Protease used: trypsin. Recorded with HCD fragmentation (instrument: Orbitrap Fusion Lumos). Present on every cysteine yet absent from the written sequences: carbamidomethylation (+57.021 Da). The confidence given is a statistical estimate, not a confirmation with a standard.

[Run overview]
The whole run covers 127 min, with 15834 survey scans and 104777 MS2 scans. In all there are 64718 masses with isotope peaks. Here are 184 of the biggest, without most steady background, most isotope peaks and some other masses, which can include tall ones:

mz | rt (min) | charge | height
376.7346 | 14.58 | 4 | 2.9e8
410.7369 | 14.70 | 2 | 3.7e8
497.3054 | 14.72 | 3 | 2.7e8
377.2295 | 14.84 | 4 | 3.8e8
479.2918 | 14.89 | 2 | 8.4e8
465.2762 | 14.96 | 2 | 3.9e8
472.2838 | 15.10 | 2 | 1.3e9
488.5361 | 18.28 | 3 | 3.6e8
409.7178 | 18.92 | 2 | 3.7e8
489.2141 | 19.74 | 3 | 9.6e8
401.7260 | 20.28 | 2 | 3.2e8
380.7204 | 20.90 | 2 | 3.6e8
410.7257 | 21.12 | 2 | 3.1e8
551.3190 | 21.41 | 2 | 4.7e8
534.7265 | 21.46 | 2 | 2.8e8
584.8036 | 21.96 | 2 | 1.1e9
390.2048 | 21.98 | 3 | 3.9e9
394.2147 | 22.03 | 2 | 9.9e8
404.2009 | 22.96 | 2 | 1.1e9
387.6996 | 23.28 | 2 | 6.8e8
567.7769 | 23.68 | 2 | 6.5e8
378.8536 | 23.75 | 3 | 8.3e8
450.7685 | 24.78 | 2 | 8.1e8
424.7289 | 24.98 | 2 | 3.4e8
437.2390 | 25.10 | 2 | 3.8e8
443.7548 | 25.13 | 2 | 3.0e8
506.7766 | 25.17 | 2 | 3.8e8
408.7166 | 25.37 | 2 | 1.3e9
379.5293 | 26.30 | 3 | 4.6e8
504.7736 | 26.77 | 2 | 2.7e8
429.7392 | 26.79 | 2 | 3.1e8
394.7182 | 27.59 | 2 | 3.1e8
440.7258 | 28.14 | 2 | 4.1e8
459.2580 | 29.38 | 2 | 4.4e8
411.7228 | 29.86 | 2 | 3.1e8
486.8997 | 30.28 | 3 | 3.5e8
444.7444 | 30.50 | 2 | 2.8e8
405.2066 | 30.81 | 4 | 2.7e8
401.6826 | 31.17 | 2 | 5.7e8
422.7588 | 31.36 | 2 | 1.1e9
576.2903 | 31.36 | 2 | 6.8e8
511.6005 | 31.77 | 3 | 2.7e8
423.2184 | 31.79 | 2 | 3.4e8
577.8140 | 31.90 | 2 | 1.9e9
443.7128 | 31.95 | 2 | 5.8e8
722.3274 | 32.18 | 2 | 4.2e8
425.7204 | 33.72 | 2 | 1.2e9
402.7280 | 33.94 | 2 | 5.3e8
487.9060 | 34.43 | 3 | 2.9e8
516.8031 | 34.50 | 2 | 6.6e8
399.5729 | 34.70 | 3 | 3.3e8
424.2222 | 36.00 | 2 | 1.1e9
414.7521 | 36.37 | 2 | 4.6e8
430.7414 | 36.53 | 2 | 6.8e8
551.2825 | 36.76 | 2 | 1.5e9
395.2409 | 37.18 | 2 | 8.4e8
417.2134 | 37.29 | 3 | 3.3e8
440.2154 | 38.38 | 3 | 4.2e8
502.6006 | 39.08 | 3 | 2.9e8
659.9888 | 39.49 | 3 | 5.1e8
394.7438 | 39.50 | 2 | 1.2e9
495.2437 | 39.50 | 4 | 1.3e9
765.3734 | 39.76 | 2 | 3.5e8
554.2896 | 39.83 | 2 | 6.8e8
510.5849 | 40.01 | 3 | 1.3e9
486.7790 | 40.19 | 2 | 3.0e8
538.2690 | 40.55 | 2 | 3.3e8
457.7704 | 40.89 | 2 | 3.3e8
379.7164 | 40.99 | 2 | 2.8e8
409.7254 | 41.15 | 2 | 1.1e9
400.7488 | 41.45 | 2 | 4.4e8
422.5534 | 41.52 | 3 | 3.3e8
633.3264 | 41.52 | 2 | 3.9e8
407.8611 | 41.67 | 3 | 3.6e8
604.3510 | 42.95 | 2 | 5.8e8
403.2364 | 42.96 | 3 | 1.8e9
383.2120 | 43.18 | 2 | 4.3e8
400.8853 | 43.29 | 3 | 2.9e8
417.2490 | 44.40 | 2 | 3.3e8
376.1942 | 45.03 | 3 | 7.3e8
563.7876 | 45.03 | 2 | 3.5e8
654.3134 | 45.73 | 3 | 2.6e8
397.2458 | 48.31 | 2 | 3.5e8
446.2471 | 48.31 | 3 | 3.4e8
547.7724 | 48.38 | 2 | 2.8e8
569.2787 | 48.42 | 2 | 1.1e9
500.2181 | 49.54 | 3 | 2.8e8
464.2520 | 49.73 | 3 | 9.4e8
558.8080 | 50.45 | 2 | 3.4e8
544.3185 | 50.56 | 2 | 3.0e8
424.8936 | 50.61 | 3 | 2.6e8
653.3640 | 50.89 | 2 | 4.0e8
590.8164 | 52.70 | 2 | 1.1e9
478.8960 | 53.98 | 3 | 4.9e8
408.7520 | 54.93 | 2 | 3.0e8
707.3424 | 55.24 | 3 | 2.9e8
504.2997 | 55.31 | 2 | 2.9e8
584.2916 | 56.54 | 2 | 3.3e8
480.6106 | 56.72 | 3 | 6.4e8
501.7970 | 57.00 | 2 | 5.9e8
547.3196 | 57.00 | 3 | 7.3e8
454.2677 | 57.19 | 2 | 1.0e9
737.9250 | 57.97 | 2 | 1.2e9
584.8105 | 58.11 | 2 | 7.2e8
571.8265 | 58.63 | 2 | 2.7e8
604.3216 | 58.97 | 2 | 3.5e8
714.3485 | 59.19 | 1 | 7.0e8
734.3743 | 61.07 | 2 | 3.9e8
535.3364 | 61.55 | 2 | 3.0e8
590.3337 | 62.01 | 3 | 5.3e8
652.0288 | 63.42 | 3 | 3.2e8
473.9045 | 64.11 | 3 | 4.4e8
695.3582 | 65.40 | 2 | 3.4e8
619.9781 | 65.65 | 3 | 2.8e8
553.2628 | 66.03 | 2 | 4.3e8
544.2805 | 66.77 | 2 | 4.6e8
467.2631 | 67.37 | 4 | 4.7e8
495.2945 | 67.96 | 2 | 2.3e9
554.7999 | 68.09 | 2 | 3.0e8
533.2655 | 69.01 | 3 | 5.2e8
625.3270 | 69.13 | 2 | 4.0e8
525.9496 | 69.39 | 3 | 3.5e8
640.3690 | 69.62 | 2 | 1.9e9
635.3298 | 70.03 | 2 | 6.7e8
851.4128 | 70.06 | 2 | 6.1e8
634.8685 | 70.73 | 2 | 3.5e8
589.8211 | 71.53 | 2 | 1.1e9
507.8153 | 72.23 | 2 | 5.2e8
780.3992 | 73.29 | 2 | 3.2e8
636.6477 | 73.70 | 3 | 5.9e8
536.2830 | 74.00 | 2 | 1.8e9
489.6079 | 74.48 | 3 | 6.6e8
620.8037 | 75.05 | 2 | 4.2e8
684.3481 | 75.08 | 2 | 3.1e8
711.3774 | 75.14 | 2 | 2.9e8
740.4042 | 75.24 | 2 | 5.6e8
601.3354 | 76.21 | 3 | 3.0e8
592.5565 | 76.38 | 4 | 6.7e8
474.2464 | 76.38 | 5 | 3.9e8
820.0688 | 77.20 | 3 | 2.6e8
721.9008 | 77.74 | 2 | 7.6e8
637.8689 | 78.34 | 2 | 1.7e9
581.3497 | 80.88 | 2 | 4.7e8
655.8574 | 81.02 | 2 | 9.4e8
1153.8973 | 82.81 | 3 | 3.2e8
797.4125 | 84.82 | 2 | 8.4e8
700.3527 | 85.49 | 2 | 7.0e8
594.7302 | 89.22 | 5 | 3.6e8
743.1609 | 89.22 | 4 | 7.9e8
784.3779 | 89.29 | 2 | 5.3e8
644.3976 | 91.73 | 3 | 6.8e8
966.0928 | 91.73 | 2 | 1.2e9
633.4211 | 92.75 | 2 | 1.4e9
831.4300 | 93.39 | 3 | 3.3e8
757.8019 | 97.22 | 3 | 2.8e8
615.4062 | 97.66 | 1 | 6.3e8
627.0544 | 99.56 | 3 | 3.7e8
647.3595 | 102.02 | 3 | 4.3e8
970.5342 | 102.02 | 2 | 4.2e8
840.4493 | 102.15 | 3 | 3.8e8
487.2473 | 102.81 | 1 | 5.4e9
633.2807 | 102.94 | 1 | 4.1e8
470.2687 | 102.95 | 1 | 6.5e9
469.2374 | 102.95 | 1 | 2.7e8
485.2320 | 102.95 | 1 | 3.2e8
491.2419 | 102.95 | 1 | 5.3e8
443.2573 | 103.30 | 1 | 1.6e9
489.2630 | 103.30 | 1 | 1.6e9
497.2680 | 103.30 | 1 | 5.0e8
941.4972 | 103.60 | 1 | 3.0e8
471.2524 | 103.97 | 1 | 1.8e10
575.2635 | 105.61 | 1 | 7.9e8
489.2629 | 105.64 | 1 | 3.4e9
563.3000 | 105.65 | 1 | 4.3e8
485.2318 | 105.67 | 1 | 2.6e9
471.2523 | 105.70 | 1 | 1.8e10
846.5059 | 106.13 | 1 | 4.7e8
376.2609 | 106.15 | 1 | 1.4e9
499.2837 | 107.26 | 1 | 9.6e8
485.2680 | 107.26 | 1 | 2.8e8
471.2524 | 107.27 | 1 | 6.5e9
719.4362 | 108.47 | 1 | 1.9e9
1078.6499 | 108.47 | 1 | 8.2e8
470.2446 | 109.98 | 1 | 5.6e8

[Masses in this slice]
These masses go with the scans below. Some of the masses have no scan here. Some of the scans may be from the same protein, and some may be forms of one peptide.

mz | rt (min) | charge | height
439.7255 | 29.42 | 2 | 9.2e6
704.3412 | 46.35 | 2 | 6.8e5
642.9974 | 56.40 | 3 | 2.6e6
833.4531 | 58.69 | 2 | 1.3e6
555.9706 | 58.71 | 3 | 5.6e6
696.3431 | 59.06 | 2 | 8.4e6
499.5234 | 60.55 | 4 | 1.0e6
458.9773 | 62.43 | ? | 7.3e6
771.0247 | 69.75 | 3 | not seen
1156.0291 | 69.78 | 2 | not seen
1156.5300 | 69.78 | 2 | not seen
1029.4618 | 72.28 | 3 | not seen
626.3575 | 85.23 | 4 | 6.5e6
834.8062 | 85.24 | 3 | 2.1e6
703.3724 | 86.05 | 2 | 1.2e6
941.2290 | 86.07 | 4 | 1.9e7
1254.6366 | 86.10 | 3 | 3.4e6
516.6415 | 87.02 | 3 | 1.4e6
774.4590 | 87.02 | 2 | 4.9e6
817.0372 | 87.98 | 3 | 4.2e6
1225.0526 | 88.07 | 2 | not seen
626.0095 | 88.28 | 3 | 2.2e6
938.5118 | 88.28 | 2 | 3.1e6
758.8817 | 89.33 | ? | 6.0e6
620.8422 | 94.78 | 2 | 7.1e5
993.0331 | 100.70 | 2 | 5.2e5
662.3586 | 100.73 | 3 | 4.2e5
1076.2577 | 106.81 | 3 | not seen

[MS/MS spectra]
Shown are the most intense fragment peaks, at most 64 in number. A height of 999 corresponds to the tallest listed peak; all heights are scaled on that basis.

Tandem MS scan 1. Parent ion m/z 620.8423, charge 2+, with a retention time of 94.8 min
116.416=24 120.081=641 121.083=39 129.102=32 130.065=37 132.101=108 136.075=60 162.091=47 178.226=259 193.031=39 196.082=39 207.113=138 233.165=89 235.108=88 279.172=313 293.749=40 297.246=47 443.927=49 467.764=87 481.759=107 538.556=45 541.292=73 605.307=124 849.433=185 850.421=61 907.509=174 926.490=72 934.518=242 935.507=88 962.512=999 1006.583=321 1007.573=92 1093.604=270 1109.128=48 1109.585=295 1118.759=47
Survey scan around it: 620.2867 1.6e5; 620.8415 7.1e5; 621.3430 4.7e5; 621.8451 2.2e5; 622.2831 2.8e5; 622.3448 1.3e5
Matched peaks:
- Imm-F, 120.081
- Imm-F M+1, 121.083
- y1, 132.101
- a2, 207.113
- b2, 235.108
- y2, 279.172
- b8^2+, 481.759
- b5, 605.307
- b7, 849.433
- y7, 907.509
- a8, 934.518
- b8, 962.512
- y8, 1006.583
- y9, 1093.604
- b9, 1109.585
Peptide call: FSVDRPFLFL
Assignment confidence: 99%

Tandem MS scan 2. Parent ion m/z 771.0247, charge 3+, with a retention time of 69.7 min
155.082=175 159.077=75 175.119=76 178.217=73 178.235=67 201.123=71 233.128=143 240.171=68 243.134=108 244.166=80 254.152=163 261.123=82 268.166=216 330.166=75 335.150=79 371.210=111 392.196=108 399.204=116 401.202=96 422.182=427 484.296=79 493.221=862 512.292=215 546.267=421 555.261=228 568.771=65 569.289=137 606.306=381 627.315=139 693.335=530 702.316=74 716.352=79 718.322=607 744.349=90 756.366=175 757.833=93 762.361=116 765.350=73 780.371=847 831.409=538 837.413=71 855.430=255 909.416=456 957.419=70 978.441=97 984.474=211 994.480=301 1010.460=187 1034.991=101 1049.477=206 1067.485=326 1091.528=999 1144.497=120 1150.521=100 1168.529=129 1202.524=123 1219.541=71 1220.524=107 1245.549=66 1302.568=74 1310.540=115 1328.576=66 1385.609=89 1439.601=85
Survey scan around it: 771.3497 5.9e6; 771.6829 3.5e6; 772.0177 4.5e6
Matched peaks:
- b2, 159.077
- a3, 244.166
- b3-H2O, 254.152
- y2-NH3, 261.123
- internal SLE, 330.166
- y3, 392.196
- b4, 401.202
- y8^2+, 546.267
- y4, 555.261
- b6-H2O, 569.289
- b7, 716.352
- y5, 718.322
- precursor-NH3^3+, 765.350
- y6, 831.409
- y7, 994.480
- y8, 1091.528
- b12-H2O, 1202.524
- b12, 1220.524
Peptide call: ASLESVETSDSNPYIYYNMK
Assignment confidence: 90%
Likely interfering peptide: GPIMLDEVECTGTESSLASCR (3+), giving b2 155.082, y1 175.119, b3 268.166, y2 335.150, b4 399.204, y3 422.182, y4 493.221, b5 512.292, y5 606.306, b6 627.315, y6 693.335, b7 756.366, y7 780.371, b8 855.430, y8 909.416, b9 984.474, y9 1010.460, y10 1067.485, b10 1144.497, y11 1168.529, b11 1245.549, b12 1302.568

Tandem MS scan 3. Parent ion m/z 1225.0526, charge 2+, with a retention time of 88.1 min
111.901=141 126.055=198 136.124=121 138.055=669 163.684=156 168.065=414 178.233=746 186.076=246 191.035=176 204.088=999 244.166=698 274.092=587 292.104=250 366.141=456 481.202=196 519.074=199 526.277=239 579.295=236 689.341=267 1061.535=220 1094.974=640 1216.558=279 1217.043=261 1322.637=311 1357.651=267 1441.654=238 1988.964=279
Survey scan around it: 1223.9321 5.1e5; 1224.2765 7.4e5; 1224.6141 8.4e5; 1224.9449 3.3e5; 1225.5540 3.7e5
Matched peaks:
- b4, 526.277
- y5, 579.295
- b5, 689.341
- y18^2+, 1094.974
- precursor-NH3^2+, 1216.558
- y12, 1441.654
Peptide call: FLHQYGFDGLDFDWEYPGSR
Assignment confidence: 90%

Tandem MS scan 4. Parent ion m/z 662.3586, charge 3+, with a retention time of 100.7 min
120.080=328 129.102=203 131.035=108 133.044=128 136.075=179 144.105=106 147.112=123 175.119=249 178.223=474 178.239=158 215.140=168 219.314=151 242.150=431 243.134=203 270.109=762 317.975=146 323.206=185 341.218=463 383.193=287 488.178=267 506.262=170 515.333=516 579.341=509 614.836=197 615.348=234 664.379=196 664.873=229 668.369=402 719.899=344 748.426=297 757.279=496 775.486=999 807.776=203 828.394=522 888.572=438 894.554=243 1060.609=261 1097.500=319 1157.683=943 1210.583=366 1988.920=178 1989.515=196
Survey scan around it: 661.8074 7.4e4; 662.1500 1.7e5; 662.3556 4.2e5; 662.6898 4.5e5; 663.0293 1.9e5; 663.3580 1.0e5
Matched peaks:
- Imm-F, 120.080
- Imm-C(cam), 133.044
- y1, 175.119
- b2, 242.150
- internal PGD, 270.109
- b3-H2O, 323.206
- b3, 341.218
- internal PGDL, 383.193
- y4, 515.333
- y10^2+, 579.341
- b6, 668.369
- y6, 775.486
- b7, 828.394
- y7, 888.572
- y9, 1060.609
- b10, 1097.500
- y10, 1157.683
- b11, 1210.583
Peptide call: QLVPTECPGDLLFNLLR
Assignment confidence: 99%

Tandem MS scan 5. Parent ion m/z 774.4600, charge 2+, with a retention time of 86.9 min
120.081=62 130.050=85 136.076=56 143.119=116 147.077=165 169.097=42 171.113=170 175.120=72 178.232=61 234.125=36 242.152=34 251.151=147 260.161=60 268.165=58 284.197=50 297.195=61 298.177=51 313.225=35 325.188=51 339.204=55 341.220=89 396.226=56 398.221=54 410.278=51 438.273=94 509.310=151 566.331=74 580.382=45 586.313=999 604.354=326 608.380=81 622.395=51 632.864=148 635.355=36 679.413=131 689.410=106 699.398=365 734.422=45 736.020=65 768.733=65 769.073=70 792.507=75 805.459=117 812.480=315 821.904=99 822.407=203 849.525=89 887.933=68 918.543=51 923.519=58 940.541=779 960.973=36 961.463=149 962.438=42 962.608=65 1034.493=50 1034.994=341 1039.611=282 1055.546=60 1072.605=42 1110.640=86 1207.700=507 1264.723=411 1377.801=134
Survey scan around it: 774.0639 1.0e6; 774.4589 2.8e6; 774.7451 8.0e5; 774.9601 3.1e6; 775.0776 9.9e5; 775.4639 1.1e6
Matched peaks:
- a2, 143.119
- internal PA, 169.097
- b2, 171.113
- y1, 175.120
- internal QL, 242.152
- internal LGP, 268.165
- b3, 284.197
- a4, 313.225
- internal GPAV, 325.188
- internal LGPA, 339.204
- b4, 341.220
- internal PAVQ, 396.226
- a5, 410.278
- b5, 438.273
- b6, 509.310
- a7, 580.382
- y4, 586.313
- y10^2+, 604.354
- b7, 608.380
- internal PAVQLL, 622.395
- y11^2+, 632.864
- y12^2+, 689.410
- y5, 699.398
- y6, 812.480
- b9, 849.525
- y7-NH3, 923.519
- y7, 940.541
- b10, 962.608
- y8, 1039.611
- y9, 1110.640
- y10, 1207.700
- y11, 1264.723
- y12, 1377.801
Peptide call: AVLGPAVQLLPWQR
Assignment confidence: 99%

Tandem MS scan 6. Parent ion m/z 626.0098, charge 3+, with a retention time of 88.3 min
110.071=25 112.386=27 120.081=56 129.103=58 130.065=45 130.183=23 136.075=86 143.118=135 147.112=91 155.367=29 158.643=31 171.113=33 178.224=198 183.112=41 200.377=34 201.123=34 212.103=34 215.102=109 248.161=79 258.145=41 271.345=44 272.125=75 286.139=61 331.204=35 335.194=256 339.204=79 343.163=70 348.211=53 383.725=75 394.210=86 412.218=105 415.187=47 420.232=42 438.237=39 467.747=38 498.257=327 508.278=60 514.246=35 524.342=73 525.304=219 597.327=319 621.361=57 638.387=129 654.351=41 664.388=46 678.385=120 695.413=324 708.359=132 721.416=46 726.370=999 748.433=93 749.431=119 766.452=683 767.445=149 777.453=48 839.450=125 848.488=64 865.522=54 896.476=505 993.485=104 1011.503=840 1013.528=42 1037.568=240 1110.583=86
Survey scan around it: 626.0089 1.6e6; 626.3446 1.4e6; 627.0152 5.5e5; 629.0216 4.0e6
Matched peaks:
- y1-H2O, 129.103
- Imm-Y, 136.075
- internal LG-CO, 143.118
- y1, 147.112
- internal LG, 171.113
- internal SL-H2O, 183.112
- internal SL, 201.123
- b2, 212.103
- internal VD, 215.102
- y2, 248.161
- internal VDG, 272.125
- internal AVD, 286.139
- y3, 335.194
- internal GAVD, 343.163
- b4-H2O, 394.210
- b4, 412.218
- internal DGIE, 415.187
- y7^2+, 420.232
- y4, 498.257
- b5-NH3, 508.278
- b5, 525.304
- y5, 597.327
- b6-NH3, 621.361
- b6, 638.387
- b7-NH3, 678.385
- b7, 695.413
- y6-H2O, 708.359
- y6, 726.370
- b8-H2O, 748.433
- b8-NH3, 749.431
- b8, 766.452
- y7, 839.450
- b9-NH3, 848.488
- b9, 865.522
- y8, 896.476
- y9-H2O, 993.485
- y9, 1011.503
- b11, 1037.568
- y10, 1110.583
Peptide call: NPSLLLGAVDGIEVYSTK
Assignment confidence: 99%

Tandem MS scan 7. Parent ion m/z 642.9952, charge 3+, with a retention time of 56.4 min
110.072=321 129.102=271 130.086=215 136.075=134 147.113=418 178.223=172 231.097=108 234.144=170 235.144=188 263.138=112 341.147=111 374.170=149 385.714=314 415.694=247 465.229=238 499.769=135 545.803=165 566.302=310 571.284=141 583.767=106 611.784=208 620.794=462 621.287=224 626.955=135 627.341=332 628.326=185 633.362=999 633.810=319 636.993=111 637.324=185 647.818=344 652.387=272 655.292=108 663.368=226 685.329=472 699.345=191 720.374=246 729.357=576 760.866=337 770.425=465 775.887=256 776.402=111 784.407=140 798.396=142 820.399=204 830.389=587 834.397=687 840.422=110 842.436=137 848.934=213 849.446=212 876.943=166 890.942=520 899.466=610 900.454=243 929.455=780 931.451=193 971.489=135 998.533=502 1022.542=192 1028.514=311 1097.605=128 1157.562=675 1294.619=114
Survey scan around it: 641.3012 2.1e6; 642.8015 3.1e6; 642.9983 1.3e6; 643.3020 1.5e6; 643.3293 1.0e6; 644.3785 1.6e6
Matched peaks:
- Imm-H, 110.072
- y1-H2O, 129.102
- y1-NH3, 130.086
- y1, 147.113
- b2, 231.097
- internal PEF, 374.170
- y6^2+, 385.714
- b8^2+, 415.694
- b9^2+, 465.229
- y8^2+, 499.769
- y15^3+, 566.302
- y5, 633.362
- precursor-H2O^3+, 636.993
- precursor-NH3^3+, 637.324
- b12^2+, 647.818
- b7, 699.345
- b14^2+, 760.866
- y6, 770.425
- b8, 830.389
- b15^2+, 834.397
- y15-NH3^2+, 840.422
- y15^2+, 848.934
- b16^2+, 890.942
- y7, 899.466
- b9, 929.455
- y8, 998.533
- b10, 1028.514
- y9, 1097.605
- b11, 1157.562
- b12, 1294.619
Peptide call: TEARPGSMVVEHPEFLK
Assignment confidence: 99%

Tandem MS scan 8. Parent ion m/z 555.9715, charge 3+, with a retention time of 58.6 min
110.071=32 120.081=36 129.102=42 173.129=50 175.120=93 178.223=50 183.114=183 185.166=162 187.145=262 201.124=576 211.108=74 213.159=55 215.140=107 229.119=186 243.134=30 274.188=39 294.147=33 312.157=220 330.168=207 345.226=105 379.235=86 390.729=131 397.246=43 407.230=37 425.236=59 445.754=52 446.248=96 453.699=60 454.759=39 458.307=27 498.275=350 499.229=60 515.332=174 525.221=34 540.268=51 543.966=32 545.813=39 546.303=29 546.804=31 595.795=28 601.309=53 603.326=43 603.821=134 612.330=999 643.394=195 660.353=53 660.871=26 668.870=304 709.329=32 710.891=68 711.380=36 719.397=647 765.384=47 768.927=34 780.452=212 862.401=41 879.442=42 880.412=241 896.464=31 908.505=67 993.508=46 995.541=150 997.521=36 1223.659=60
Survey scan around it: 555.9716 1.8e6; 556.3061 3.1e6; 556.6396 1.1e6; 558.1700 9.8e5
Matched peaks:
- Imm-H, 110.071
- y1, 175.120
- internal TL-CO, 187.145
- a2, 201.124
- b2-H2O, 211.108
- internal TL, 215.140
- b2, 229.119
- y2, 274.188
- b3-H2O, 312.157
- b3, 330.168
- y3, 345.226
- y7^2+, 390.729
- y8-NH3^2+, 446.248
- y8^2+, 454.759
- y4, 458.307
- y9^2+, 498.275
- y5, 515.332
- b5-H2O, 540.268
- y10-H2O^2+, 545.813
- y10-NH3^2+, 546.303
- y10-NH3^2+ M+1, 546.804
- b11-H2O^2+, 595.795
- y11-H2O^2+, 603.326
- y11-NH3^2+, 603.821
- y11^2+, 612.330
- y6, 643.394
- y12-NH3^2+, 660.353
- y12^2+, 668.870
- y13-NH3^2+, 710.891
- y13^2+, 719.397
- y14^2+, 768.927
- y7, 780.452
- y8, 908.505
- y9, 995.541
- y11, 1223.659
Peptide call: EVTLDLSQHQGIAVR
Assignment confidence: 99%

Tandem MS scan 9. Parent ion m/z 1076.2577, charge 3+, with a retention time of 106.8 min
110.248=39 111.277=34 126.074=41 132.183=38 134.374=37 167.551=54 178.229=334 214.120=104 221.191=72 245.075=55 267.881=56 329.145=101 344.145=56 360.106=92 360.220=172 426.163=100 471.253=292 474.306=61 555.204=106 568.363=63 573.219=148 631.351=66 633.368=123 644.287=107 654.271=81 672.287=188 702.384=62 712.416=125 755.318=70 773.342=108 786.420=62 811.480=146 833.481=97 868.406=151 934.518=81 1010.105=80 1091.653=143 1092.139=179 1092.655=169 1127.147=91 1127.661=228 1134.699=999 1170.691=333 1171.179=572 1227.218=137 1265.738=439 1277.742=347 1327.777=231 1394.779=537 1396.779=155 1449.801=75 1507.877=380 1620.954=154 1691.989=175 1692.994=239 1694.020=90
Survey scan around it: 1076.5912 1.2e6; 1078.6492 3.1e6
Matched peaks:
- b3, 214.120
- b4, 329.145
- internal DEV, 344.145
- internal DDE, 360.106
- b5-H2O, 426.163
- y4, 474.306
- b6-H2O, 555.204
- b6, 573.219
- y11^2+, 633.368
- a7, 644.287
- b7-H2O, 654.271
- b7, 672.287
- y6, 712.416
- b8-H2O, 755.318
- b8, 773.342
- y7, 811.480
- b9-H2O, 868.406
- y18^2+, 1010.105
- y19^2+, 1091.653
- y20^2+, 1127.147
- y10, 1134.699
- y21^2+, 1170.691
- y22^2+, 1227.218
- y11, 1265.738
- y23^2+, 1277.742
- y12, 1394.779
- y13, 1507.877
- y14, 1620.954
- y15, 1691.989
- y15 M+1, 1692.994
Peptide call: GGVDDEVTLSAYITIALLEMPLLVTHSIVR at M+1
Assignment confidence: 99%

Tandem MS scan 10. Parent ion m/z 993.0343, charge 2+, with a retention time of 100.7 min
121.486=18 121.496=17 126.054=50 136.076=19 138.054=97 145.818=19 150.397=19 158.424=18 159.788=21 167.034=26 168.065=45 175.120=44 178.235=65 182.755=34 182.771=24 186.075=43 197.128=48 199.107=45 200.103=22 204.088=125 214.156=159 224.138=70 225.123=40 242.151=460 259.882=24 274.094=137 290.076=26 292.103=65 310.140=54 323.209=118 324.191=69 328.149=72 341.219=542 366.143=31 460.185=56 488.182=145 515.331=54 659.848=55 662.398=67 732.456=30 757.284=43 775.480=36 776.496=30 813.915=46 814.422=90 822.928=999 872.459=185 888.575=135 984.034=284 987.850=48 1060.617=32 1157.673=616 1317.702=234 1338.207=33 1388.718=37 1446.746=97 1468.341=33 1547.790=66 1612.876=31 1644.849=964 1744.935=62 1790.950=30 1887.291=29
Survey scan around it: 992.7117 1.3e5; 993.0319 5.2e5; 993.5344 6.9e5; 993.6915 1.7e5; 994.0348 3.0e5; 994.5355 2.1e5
Same neutral mass as scan 4, in a different charge state and at about the same time. The peaks in common include that scan's b2, b3, y1, y4, y6, y7, y9 and y10.
Matched peaks:
- y1, 175.120
- internal VP, 197.128
- internal PT, 199.107
- a2, 214.156
- b2-H2O, 224.138
- b2-NH3, 225.123
- b2, 242.151
- internal PTE-H2O, 310.140
- b3-H2O, 323.209
- b3-NH3, 324.191
- internal PTE, 328.149
- b3, 341.219
- internal PTEC, 488.182
- y4, 515.331
- y5, 662.398
- y6, 775.480
- y14-H2O^2+, 813.915
- y14-H2O^2+ M+1, 814.422
- y14^2+, 822.928
- y15^2+, 872.459
- y7, 888.575
- precursor-H2O^2+, 984.034
- y9, 1060.617
- y10, 1157.673
- y11, 1317.702
- y12, 1446.746
- y13, 1547.790
- y14, 1644.849
Peptide call: QLVPTECPGDLLFNLLR
Assignment confidence: 99%

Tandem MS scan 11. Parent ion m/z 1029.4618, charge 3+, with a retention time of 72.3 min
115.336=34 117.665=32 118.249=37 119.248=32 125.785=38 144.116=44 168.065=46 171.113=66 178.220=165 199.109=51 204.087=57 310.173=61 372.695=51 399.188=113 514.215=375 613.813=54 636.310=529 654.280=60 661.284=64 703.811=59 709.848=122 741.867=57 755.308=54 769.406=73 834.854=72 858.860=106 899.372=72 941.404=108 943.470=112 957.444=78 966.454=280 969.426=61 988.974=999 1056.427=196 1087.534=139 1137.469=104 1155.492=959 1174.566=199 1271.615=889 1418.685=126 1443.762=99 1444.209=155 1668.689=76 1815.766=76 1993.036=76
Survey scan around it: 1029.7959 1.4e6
Matched peaks:
- internal PT-CO, 171.113
- internal PT, 199.109
- y2, 310.173
- internal PTAE, 399.188
- internal PTAED, 514.215
- y13^2+, 636.310
- internal PTAEDF, 661.284
- b12-H2O^2+, 703.811
- y14^2+, 709.848
- b6, 755.308
- y7, 769.406
- b14^2+, 834.854
- b15-H2O^2+, 899.372
- b7, 941.404
- y9, 943.470
- y19-H2O^2+, 957.444
- y19^2+, 966.454
- b8, 1056.427
- y11, 1087.534
- b9-H2O, 1137.469
- b9, 1155.492
- y12, 1174.566
- y13, 1271.615
- y14, 1418.685
- b14, 1668.689
- b15, 1815.766
Peptide call: WDHSQTWDVPTAEDFPSGSSSSSATIYK
Assignment confidence: 90%

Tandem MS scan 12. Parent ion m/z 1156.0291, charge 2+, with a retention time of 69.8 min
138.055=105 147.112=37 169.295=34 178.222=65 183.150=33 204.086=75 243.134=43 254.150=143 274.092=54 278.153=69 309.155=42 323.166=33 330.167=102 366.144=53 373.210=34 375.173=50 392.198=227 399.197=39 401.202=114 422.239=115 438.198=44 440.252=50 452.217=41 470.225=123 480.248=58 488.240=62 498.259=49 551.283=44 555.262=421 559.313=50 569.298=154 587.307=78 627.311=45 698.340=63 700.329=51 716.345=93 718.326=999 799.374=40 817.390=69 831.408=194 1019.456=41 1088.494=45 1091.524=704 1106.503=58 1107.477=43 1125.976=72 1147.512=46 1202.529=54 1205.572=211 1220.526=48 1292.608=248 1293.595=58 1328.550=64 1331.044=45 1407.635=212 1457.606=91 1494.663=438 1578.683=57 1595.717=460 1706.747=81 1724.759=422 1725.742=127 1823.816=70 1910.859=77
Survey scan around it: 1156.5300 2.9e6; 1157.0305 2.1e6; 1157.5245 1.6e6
The same neutral mass as scan 2, at another charge and at about the same time. Shared peaks include that scan's b4, b7, b12, y3, y4, y5, y6 and y8.
Matched peaks:
- y1, 147.112
- internal LE, 243.134
- b3-H2O, 254.150
- y2, 278.153
- internal SLE, 330.167
- a4, 373.210
- y3-NH3, 375.173
- y3, 392.198
- b4, 401.202
- b5-H2O, 470.225
- b5, 488.240
- y4, 555.262
- a6, 559.313
- b6-H2O, 569.298
- b6, 587.307
- b7-H2O, 698.340
- b7, 716.345
- y5, 718.326
- b8-H2O, 799.374
- b8, 817.390
- y6, 831.408
- b10, 1019.456
- b11-H2O, 1088.494
- y8, 1091.524
- b11, 1106.503
- precursor-NH3^2+, 1147.512
- b12-H2O, 1202.529
- y9, 1205.572
- b12, 1220.526
- y10, 1292.608
- y11, 1407.635
- y12, 1494.663
- y13-NH3, 1578.683
- y13, 1595.717
- y14-H2O, 1706.747
- y14, 1724.759
- y15, 1823.816
- y16, 1910.859
Peptide call: ASLESVETSDSNPYIYYNMK
Assignment confidence: 99%

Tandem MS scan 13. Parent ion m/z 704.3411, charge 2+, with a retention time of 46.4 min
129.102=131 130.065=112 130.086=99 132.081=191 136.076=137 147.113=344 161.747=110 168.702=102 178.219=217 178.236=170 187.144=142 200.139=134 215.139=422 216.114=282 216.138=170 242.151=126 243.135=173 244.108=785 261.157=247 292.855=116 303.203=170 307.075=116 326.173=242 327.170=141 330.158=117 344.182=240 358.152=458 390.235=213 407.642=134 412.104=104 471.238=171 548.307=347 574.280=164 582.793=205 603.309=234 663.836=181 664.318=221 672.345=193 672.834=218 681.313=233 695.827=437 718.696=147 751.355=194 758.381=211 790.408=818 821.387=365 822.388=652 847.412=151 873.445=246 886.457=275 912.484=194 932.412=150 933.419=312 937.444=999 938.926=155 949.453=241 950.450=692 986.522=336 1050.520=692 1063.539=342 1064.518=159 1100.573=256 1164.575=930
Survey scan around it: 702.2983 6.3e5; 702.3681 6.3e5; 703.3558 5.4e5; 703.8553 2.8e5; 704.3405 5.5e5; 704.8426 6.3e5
Matched peaks:
- y1-H2O, 129.102
- y1-NH3, 130.086
- y1, 147.113
- a2, 216.114
- b2, 244.108
- y3, 303.203
- a3, 330.158
- b3, 358.152
- y4, 390.235
- b4, 471.238
- y6, 548.307
- y11-NH3^2+, 574.280
- y11^2+, 582.793
- precursor-NH3^2+, 695.827
- y8, 790.408
- y9-CH4SO, 873.445
- y9, 937.444
- y10-CH4SO, 986.522
- y10, 1050.520
- y11-CH4SO, 1100.573
- y11, 1164.575
Peptide call: GWNLM(+15.99)NQGTSGVK
Assignment confidence: 99%

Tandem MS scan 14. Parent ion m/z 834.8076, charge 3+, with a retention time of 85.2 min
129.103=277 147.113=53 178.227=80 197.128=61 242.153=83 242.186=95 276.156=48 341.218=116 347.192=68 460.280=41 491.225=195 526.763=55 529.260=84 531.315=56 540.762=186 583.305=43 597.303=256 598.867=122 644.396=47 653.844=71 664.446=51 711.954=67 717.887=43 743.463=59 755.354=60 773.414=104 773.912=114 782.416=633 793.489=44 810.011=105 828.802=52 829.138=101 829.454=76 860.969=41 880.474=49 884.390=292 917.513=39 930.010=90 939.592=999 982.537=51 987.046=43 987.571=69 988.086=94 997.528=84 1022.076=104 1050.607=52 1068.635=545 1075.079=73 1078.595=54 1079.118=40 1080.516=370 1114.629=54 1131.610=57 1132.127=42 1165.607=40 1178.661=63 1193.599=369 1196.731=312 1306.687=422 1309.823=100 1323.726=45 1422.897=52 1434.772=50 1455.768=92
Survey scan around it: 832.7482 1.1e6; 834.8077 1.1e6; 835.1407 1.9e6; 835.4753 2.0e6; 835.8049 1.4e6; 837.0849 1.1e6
Matched peaks:
- y1-H2O, 129.103
- y1, 147.113
- internal PV, 197.128
- internal LK, 242.186
- y2, 276.156
- y3, 347.192
- y4, 460.280
- b8^2+, 491.225
- b4, 529.260
- y5, 531.315
- b9^2+, 540.762
- b10^2+, 597.303
- y11^2+, 598.867
- y6, 644.396
- b11^2+, 653.844
- y13^2+, 711.954
- b12^2+, 717.887
- y7, 743.463
- b6, 755.354
- b13-H2O^2+, 773.414
- b13-NH3^2+, 773.912
- b13^2+, 782.416
- y15^2+, 810.011
- precursor-H2O^3+, 828.802
- precursor-NH3^3+, 829.138
- b15^2+, 880.474
- b7, 884.390
- b16^2+, 930.010
- y9, 939.592
- y18^2+, 987.571
- b18^2+, 1022.076
- y10-H2O, 1050.607
- y10, 1068.635
- b19^2+, 1078.595
- b9, 1080.516
- y20-NH3^2+, 1114.629
- a10, 1165.607
- b21^2+, 1178.661
- b10, 1193.599
- y11, 1196.731
- b11, 1306.687
- y12, 1309.823
- y13, 1422.897
- b12, 1434.772
Peptide call: AWRDPEEPVLLKEPVVLALAEK
Assignment confidence: 99%

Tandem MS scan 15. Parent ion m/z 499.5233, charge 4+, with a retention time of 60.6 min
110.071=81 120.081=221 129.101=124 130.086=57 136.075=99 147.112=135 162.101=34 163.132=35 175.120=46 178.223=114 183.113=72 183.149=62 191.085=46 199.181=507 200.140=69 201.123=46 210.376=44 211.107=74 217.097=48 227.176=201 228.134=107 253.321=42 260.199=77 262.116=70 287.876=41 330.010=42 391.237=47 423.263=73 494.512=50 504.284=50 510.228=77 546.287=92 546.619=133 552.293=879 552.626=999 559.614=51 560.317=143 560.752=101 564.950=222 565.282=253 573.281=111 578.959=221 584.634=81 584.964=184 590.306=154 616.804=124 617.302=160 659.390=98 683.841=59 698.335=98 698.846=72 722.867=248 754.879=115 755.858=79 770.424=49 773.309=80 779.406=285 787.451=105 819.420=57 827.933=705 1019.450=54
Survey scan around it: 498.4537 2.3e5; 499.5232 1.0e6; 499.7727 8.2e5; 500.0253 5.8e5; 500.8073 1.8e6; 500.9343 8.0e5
Matched peaks:
- Imm-H, 110.071
- y1-H2O, 129.101
- y1-NH3, 130.086
- Imm-Y, 136.075
- y1, 147.112
- a2, 199.181
- internal LN-CO, 200.140
- b2, 227.176
- internal LN, 228.134
- y2, 260.199
- y3, 423.263
- y13^3+, 552.293
- y13^3+ M+1, 552.626
- y4, 560.317
- y14^3+, 590.306
- y5, 659.390
- y11^2+, 722.867
- y6-NH3, 770.424
- y12^2+, 779.406
- y6, 787.451
- y13-NH3^2+, 819.420
- y13^2+, 827.933
Peptide call: ILNPLDREEQQVHYLK
Assignment confidence: 99%

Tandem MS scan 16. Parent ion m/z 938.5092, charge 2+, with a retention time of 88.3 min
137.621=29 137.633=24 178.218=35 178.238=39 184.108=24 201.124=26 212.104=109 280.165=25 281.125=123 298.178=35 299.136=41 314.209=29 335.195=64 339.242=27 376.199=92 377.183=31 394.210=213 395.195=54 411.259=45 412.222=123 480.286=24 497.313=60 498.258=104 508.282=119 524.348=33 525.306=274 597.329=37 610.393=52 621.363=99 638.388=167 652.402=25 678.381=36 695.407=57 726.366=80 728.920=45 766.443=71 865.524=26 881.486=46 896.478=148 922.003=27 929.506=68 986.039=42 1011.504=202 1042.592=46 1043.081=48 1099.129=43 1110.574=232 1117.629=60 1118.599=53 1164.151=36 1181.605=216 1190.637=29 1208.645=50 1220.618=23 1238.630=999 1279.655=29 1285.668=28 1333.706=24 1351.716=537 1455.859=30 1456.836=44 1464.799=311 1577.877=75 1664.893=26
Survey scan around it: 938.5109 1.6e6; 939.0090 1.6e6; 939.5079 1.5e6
The same neutral mass as scan 6, at another charge and at about the same time. Shared peaks include scan 6's b9, y3, y4, y5, y6, y8, y9 and y10.
Matched peaks:
- a2, 184.108
- internal SL, 201.124
- b2, 212.104
- internal PSL-H2O, 280.165
- b3-H2O, 281.125
- internal PSL, 298.178
- b3, 299.136
- internal SLL, 314.209
- y3, 335.195
- b4-H2O, 394.210
- b4-NH3, 395.195
- internal PSLL, 411.259
- b4, 412.222
- a5, 497.313
- y4, 498.258
- b5-NH3, 508.282
- internal PSLLL, 524.348
- b5, 525.306
- y5, 597.329
- a6, 610.393
- b6-NH3, 621.363
- b6, 638.388
- b7-NH3, 678.381
- b7, 695.407
- y6, 726.366
- b8, 766.443
- b9, 865.524
- y17^2+, 881.486
- y8, 896.478
- precursor-H2O^2+, 929.506
- y9, 1011.504
- y10, 1110.574
- y11, 1181.605
- y12-H2O, 1220.618
- y12, 1238.630
- y13-H2O, 1333.706
- y13, 1351.716
- y14, 1464.799
- y15, 1577.877
- y16, 1664.893
Peptide call: NPSLLLGAVDGIEVYSTK
Assignment confidence: 99%

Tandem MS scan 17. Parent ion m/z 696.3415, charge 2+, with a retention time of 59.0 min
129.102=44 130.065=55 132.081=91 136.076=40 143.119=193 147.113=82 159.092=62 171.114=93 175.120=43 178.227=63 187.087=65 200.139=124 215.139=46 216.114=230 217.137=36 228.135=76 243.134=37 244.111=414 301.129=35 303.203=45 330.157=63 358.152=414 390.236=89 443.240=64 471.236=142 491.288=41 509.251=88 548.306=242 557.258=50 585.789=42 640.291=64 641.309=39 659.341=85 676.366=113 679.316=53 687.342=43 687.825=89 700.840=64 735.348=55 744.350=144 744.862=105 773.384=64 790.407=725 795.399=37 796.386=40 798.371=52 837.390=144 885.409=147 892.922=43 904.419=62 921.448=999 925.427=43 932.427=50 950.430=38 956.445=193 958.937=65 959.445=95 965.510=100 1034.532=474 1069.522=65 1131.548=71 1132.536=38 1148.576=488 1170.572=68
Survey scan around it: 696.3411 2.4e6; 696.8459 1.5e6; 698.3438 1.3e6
Relative to scan 13, the neutral mass is about 16.00 Da lighter. Shared peaks include scan 13's b2, b3, b4, y1, y3, y4, y6 and y8. Shifted by that mass: scan 13's y9 to 921.448, y10 to 1034.532, y11 to 1148.576.
Matched peaks:
- y1-H2O, 129.102
- y1, 147.113
- Imm-W, 159.092
- internal NL-CO, 200.139
- a2, 216.114
- internal NL, 228.135
- b2, 244.111
- internal WN, 301.129
- y3, 303.203
- a3, 330.157
- b3, 358.152
- y4, 390.236
- a4, 443.240
- b4, 471.236
- y5, 491.288
- y6, 548.306
- y7-NH3, 659.341
- y7, 676.366
- precursor-H2O^2+, 687.342
- precursor-NH3^2+, 687.825
- y8-NH3, 773.384
- y8, 790.407
- y9-NH3, 904.419
- y9, 921.448
- y10, 1034.532
- y11-NH3, 1131.548
- y11, 1148.576
Peptide call: GWNLMNQGTSGVK
Assignment confidence: 99%

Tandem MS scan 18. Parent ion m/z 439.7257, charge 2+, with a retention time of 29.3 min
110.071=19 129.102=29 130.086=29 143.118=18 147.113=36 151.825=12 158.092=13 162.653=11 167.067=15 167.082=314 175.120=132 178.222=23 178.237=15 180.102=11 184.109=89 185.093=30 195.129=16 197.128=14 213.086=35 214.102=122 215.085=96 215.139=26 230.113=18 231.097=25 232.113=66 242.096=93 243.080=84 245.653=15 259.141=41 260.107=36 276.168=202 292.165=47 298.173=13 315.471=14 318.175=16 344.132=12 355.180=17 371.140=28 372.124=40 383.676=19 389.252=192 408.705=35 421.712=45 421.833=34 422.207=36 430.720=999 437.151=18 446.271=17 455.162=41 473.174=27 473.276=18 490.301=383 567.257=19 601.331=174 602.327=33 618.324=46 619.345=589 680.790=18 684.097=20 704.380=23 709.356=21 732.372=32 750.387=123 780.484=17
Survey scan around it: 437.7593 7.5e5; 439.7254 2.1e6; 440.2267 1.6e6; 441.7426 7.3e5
Matched peaks:
- y1-NH3, 158.092
- y1, 175.120
- internal TL-H2O, 197.128
- internal ET-H2O, 213.086
- internal TL, 215.139
- internal ET, 231.097
- a2, 232.113
- b2-H2O, 242.096
- b2-NH3, 243.080
- y4^2+, 245.653
- y2-NH3, 259.141
- b2, 260.107
- y2, 276.168
- b3-H2O, 371.140
- b3-NH3, 372.124
- y3, 389.252
- precursor-H2O^2+, 430.720
- b4-NH3, 473.174
- y4-NH3, 473.276
- y4, 490.301
- y5-H2O, 601.331
- y5, 619.345
- y6-H2O, 732.372
- y6, 750.387
Peptide call: QMETLTR
Assignment confidence: 99%

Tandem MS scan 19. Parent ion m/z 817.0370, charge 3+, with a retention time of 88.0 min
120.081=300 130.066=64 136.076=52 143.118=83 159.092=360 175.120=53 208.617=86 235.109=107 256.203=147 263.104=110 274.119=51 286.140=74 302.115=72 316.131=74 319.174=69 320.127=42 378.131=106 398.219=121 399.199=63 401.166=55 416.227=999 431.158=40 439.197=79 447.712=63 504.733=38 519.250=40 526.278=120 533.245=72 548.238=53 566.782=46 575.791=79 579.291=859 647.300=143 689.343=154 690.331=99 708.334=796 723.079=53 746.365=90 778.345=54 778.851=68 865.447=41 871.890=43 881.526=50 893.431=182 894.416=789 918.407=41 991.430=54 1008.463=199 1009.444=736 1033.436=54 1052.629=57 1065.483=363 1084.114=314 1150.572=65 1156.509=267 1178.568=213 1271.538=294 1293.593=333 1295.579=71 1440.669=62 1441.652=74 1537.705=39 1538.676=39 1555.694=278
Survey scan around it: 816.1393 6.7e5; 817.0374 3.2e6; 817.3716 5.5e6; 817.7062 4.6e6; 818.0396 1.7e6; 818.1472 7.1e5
Same neutral mass as scan 3, in a different charge state and at about the same time. Recurring here: scan 3's b4, b5, y5 and y12.
Matched peaks:
- Imm-F, 120.081
- Imm-Y, 136.076
- Imm-W, 159.092
- y1, 175.120
- y4^2+, 208.617
- internal FD-CO, 235.109
- internal FD, 263.104
- internal DW-CO, 274.119
- internal DGL, 286.140
- internal DW, 302.115
- internal WE, 316.131
- y3, 319.174
- internal GFD, 320.127
- internal DFD, 378.131
- b3, 398.219
- y4-NH3, 399.199
- internal DGLD, 401.166
- y4, 416.227
- internal DWE, 431.158
- y7-NH3^2+, 439.197
- y7^2+, 447.712
- b8^2+, 504.733
- b4, 526.278
- b9^2+, 533.245
- y5, 579.291
- b11^2+, 647.300
- b5, 689.343
- y6-H2O, 690.331
- y6, 708.334
- b6, 746.365
- b13^2+, 778.345
- b13^2+ M+1, 778.851
- b7, 893.431
- y7, 894.416
- b8-NH3, 991.430
- b8, 1008.463
- y8, 1009.444
- b9, 1065.483
- a10, 1150.572
- y9, 1156.509
- b10, 1178.568
- y10, 1271.538
- b11, 1293.593
- b12, 1440.669
- y12, 1441.652
- b13-NH3, 1538.676
- b13, 1555.694
Peptide call: FLHQYGFDGLDFDWEYPGSR
Assignment confidence: 99%

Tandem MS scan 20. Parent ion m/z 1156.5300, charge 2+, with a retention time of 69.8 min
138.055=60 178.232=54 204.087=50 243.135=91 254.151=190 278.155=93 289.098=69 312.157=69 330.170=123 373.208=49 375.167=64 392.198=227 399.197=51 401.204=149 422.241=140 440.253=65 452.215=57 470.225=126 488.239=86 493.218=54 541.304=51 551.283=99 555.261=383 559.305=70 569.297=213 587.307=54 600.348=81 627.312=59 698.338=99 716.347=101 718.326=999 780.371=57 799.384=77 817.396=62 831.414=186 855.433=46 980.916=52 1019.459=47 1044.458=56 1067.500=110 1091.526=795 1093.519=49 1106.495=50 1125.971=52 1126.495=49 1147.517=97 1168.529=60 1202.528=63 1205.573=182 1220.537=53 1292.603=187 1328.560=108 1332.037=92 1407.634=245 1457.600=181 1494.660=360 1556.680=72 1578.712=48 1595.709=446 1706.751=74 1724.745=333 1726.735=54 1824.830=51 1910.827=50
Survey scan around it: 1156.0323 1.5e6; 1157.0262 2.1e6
Matched peaks:
- internal LE, 243.135
- b3-H2O, 254.151
- y2, 278.155
- a4, 373.208
- y3-NH3, 375.167
- y3, 392.198
- b4, 401.204
- b5-H2O, 470.225
- b5, 488.239
- y4, 555.261
- b6-H2O, 569.297
- b6, 587.307
- b7-H2O, 698.338
- b7, 716.347
- y5, 718.326
- b8-H2O, 799.384
- b8, 817.396
- y6, 831.414
- b10, 1019.459
- y8, 1091.526
- b11, 1106.495
- precursor-NH3^2+, 1147.517
- b12-H2O, 1202.528
- y9, 1205.573
- b12, 1220.537
- y10, 1292.603
- y11, 1407.634
- y12, 1494.660
- y13, 1595.709
- y14-H2O, 1706.751
- y14, 1724.745
Peptide call: ASLESVETSDSNPYIYYNMK at M+1
Assignment confidence: 99%

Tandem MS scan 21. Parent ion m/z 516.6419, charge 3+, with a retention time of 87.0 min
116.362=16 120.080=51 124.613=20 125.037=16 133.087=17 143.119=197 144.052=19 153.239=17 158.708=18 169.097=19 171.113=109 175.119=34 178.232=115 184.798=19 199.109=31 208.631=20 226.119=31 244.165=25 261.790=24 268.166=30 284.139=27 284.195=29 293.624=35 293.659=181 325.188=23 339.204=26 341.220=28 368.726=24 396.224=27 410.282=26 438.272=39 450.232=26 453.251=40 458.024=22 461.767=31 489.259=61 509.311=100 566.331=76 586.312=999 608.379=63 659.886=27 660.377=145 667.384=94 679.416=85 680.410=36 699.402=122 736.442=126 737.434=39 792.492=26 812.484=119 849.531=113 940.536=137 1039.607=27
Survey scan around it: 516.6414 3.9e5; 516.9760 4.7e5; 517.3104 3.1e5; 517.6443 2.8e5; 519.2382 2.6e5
Same neutral mass as scan 5, at another charge and at about the same time. Recurring here: that scan's b7, b9, y1, y4, y5, y6, y7 and y8.
Matched peaks:
- a2, 143.119
- internal PA, 169.097
- b2, 171.113
- y1, 175.119
- internal GPA, 226.119
- internal LGP, 268.166
- internal PW, 284.139
- b3, 284.195
- y4^2+, 293.659
- internal GPAV, 325.188
- internal LGPA, 339.204
- b4, 341.220
- internal PAVQ, 396.224
- b5, 438.272
- y3, 489.259
- b6, 509.311
- y4, 586.312
- b7, 608.379
- y5, 699.402
- b8, 736.442
- y6, 812.484
- b9, 849.531
- y7, 940.536
- y8, 1039.607
Peptide call: AVLGPAVQLLPWQR
Assignment confidence: 99%

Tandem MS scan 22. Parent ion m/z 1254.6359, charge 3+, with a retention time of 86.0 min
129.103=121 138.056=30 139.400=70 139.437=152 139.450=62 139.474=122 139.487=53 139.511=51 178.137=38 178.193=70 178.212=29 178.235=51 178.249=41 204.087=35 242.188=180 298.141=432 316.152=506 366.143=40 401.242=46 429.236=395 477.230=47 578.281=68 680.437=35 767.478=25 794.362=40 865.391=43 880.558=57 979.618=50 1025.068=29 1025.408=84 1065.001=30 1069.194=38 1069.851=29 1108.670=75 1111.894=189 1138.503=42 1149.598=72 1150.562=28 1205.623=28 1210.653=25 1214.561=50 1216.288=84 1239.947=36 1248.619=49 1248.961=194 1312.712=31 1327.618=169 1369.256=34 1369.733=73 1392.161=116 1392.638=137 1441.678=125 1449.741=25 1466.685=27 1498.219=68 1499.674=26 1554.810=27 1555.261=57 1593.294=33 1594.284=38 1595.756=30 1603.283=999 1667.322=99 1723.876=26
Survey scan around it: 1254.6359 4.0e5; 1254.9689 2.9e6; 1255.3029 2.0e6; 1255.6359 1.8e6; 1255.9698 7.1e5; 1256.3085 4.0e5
Matched peaks:
- y1-H2O, 129.103
- internal IK, 242.188
- b3-H2O, 298.141
- b3, 316.152
- a4, 401.242
- b4, 429.236
- y5, 477.230
- y6, 578.281
- b7, 767.478
- y8, 794.362
- y9, 865.391
- b8, 880.558
- b9, 979.618
- y10, 1025.408
- y19^2+, 1065.001
- b10, 1108.670
- y11, 1138.503
- b21^2+, 1205.623
- y22^2+, 1214.561
- y33^3+, 1216.288
- precursor-H2O^3+, 1248.619
- precursor-NH3^3+, 1248.961
- b23^2+, 1312.712
- y24^2+, 1327.618
- b24^2+, 1369.256
- y25^2+, 1392.161
- y26^2+, 1441.678
- y14, 1466.685
- y27^2+, 1498.219
- y29-H2O^2+, 1594.284
- y15-H2O, 1595.756
- y29^2+, 1603.283
- y30^2+, 1667.322
- y31^2+, 1723.876
Peptide call: DTVIKPLLVEPEGIEREETFNTLLCASETGGSEK
Assignment confidence: 99%

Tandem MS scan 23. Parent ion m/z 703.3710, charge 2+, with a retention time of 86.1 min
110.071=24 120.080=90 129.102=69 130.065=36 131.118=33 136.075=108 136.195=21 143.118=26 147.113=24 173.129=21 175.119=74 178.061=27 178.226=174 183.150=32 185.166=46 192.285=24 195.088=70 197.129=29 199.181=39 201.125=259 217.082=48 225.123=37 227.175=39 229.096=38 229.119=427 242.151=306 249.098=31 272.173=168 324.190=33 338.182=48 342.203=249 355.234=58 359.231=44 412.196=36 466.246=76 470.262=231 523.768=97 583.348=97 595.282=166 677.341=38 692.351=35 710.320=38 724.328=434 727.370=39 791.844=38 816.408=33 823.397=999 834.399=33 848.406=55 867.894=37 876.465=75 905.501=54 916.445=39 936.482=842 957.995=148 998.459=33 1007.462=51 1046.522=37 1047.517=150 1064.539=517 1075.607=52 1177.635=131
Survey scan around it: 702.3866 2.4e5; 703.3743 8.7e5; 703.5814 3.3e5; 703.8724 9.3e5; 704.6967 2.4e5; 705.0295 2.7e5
Matched peaks:
- Imm-Y, 136.075
- y1, 175.119
- internal LL-CO, 199.181
- a2, 201.125
- internal LL, 227.175
- b2, 229.119
- internal LQ, 242.151
- b3-H2O, 324.190
- y2, 338.182
- b3, 342.203
- internal LLQ, 355.234
- y6^2+, 412.196
- y3, 466.246
- b4, 470.262
- y8-H2O^2+, 523.768
- b5, 583.348
- y4, 595.282
- y5, 724.328
- y6, 823.397
- y7, 936.482
- y8-H2O, 1046.522
- y8-NH3, 1047.517
- y8, 1064.539
- y9, 1177.635
Peptide call: DLLQIVEEQYR
Assignment confidence: 99%

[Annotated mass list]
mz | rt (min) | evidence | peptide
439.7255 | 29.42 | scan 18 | QMETLTR
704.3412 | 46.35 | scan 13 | GWNLM(+15.99)NQGTSGVK
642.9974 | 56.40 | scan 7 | TEARPGSMVVEHPEFLK
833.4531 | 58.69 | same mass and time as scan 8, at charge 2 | EVTLDLSQHQGIAVR
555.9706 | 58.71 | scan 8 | EVTLDLSQHQGIAVR
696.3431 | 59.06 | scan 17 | GWNLMNQGTSGVK
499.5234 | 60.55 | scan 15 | ILNPLDREEQQVHYLK
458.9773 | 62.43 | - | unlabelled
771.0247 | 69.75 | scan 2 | ASLESVETSDSNPYIYYNMK
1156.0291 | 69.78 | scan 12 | ASLESVETSDSNPYIYYNMK
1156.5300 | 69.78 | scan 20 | ASLESVETSDSNPYIYYNMK at M+1
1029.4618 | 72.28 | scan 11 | WDHSQTWDVPTAEDFPSGSSSSSATIYK
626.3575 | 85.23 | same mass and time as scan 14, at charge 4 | AWRDPEEPVLLKEPVVLALAEK
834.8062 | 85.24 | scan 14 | AWRDPEEPVLLKEPVVLALAEK
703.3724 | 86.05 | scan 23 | DLLQIVEEQYR
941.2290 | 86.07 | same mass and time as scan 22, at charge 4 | DTVIKPLLVEPEGIEREETFNTLLCASETGGSEK
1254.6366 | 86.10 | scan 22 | DTVIKPLLVEPEGIEREETFNTLLCASETGGSEK
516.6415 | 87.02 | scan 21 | AVLGPAVQLLPWQR
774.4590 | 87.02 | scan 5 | AVLGPAVQLLPWQR
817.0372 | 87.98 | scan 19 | FLHQYGFDGLDFDWEYPGSR
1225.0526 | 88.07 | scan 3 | FLHQYGFDGLDFDWEYPGSR
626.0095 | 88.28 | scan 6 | NPSLLLGAVDGIEVYSTK
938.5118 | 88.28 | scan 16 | NPSLLLGAVDGIEVYSTK
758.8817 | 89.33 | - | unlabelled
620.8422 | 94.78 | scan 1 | FSVDRPFLFL
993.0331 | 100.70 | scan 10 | QLVPTECPGDLLFNLLR
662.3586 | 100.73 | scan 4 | QLVPTECPGDLLFNLLR
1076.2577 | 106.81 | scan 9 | GGVDDEVTLSAYITIALLEMPLLVTHSIVR at M+1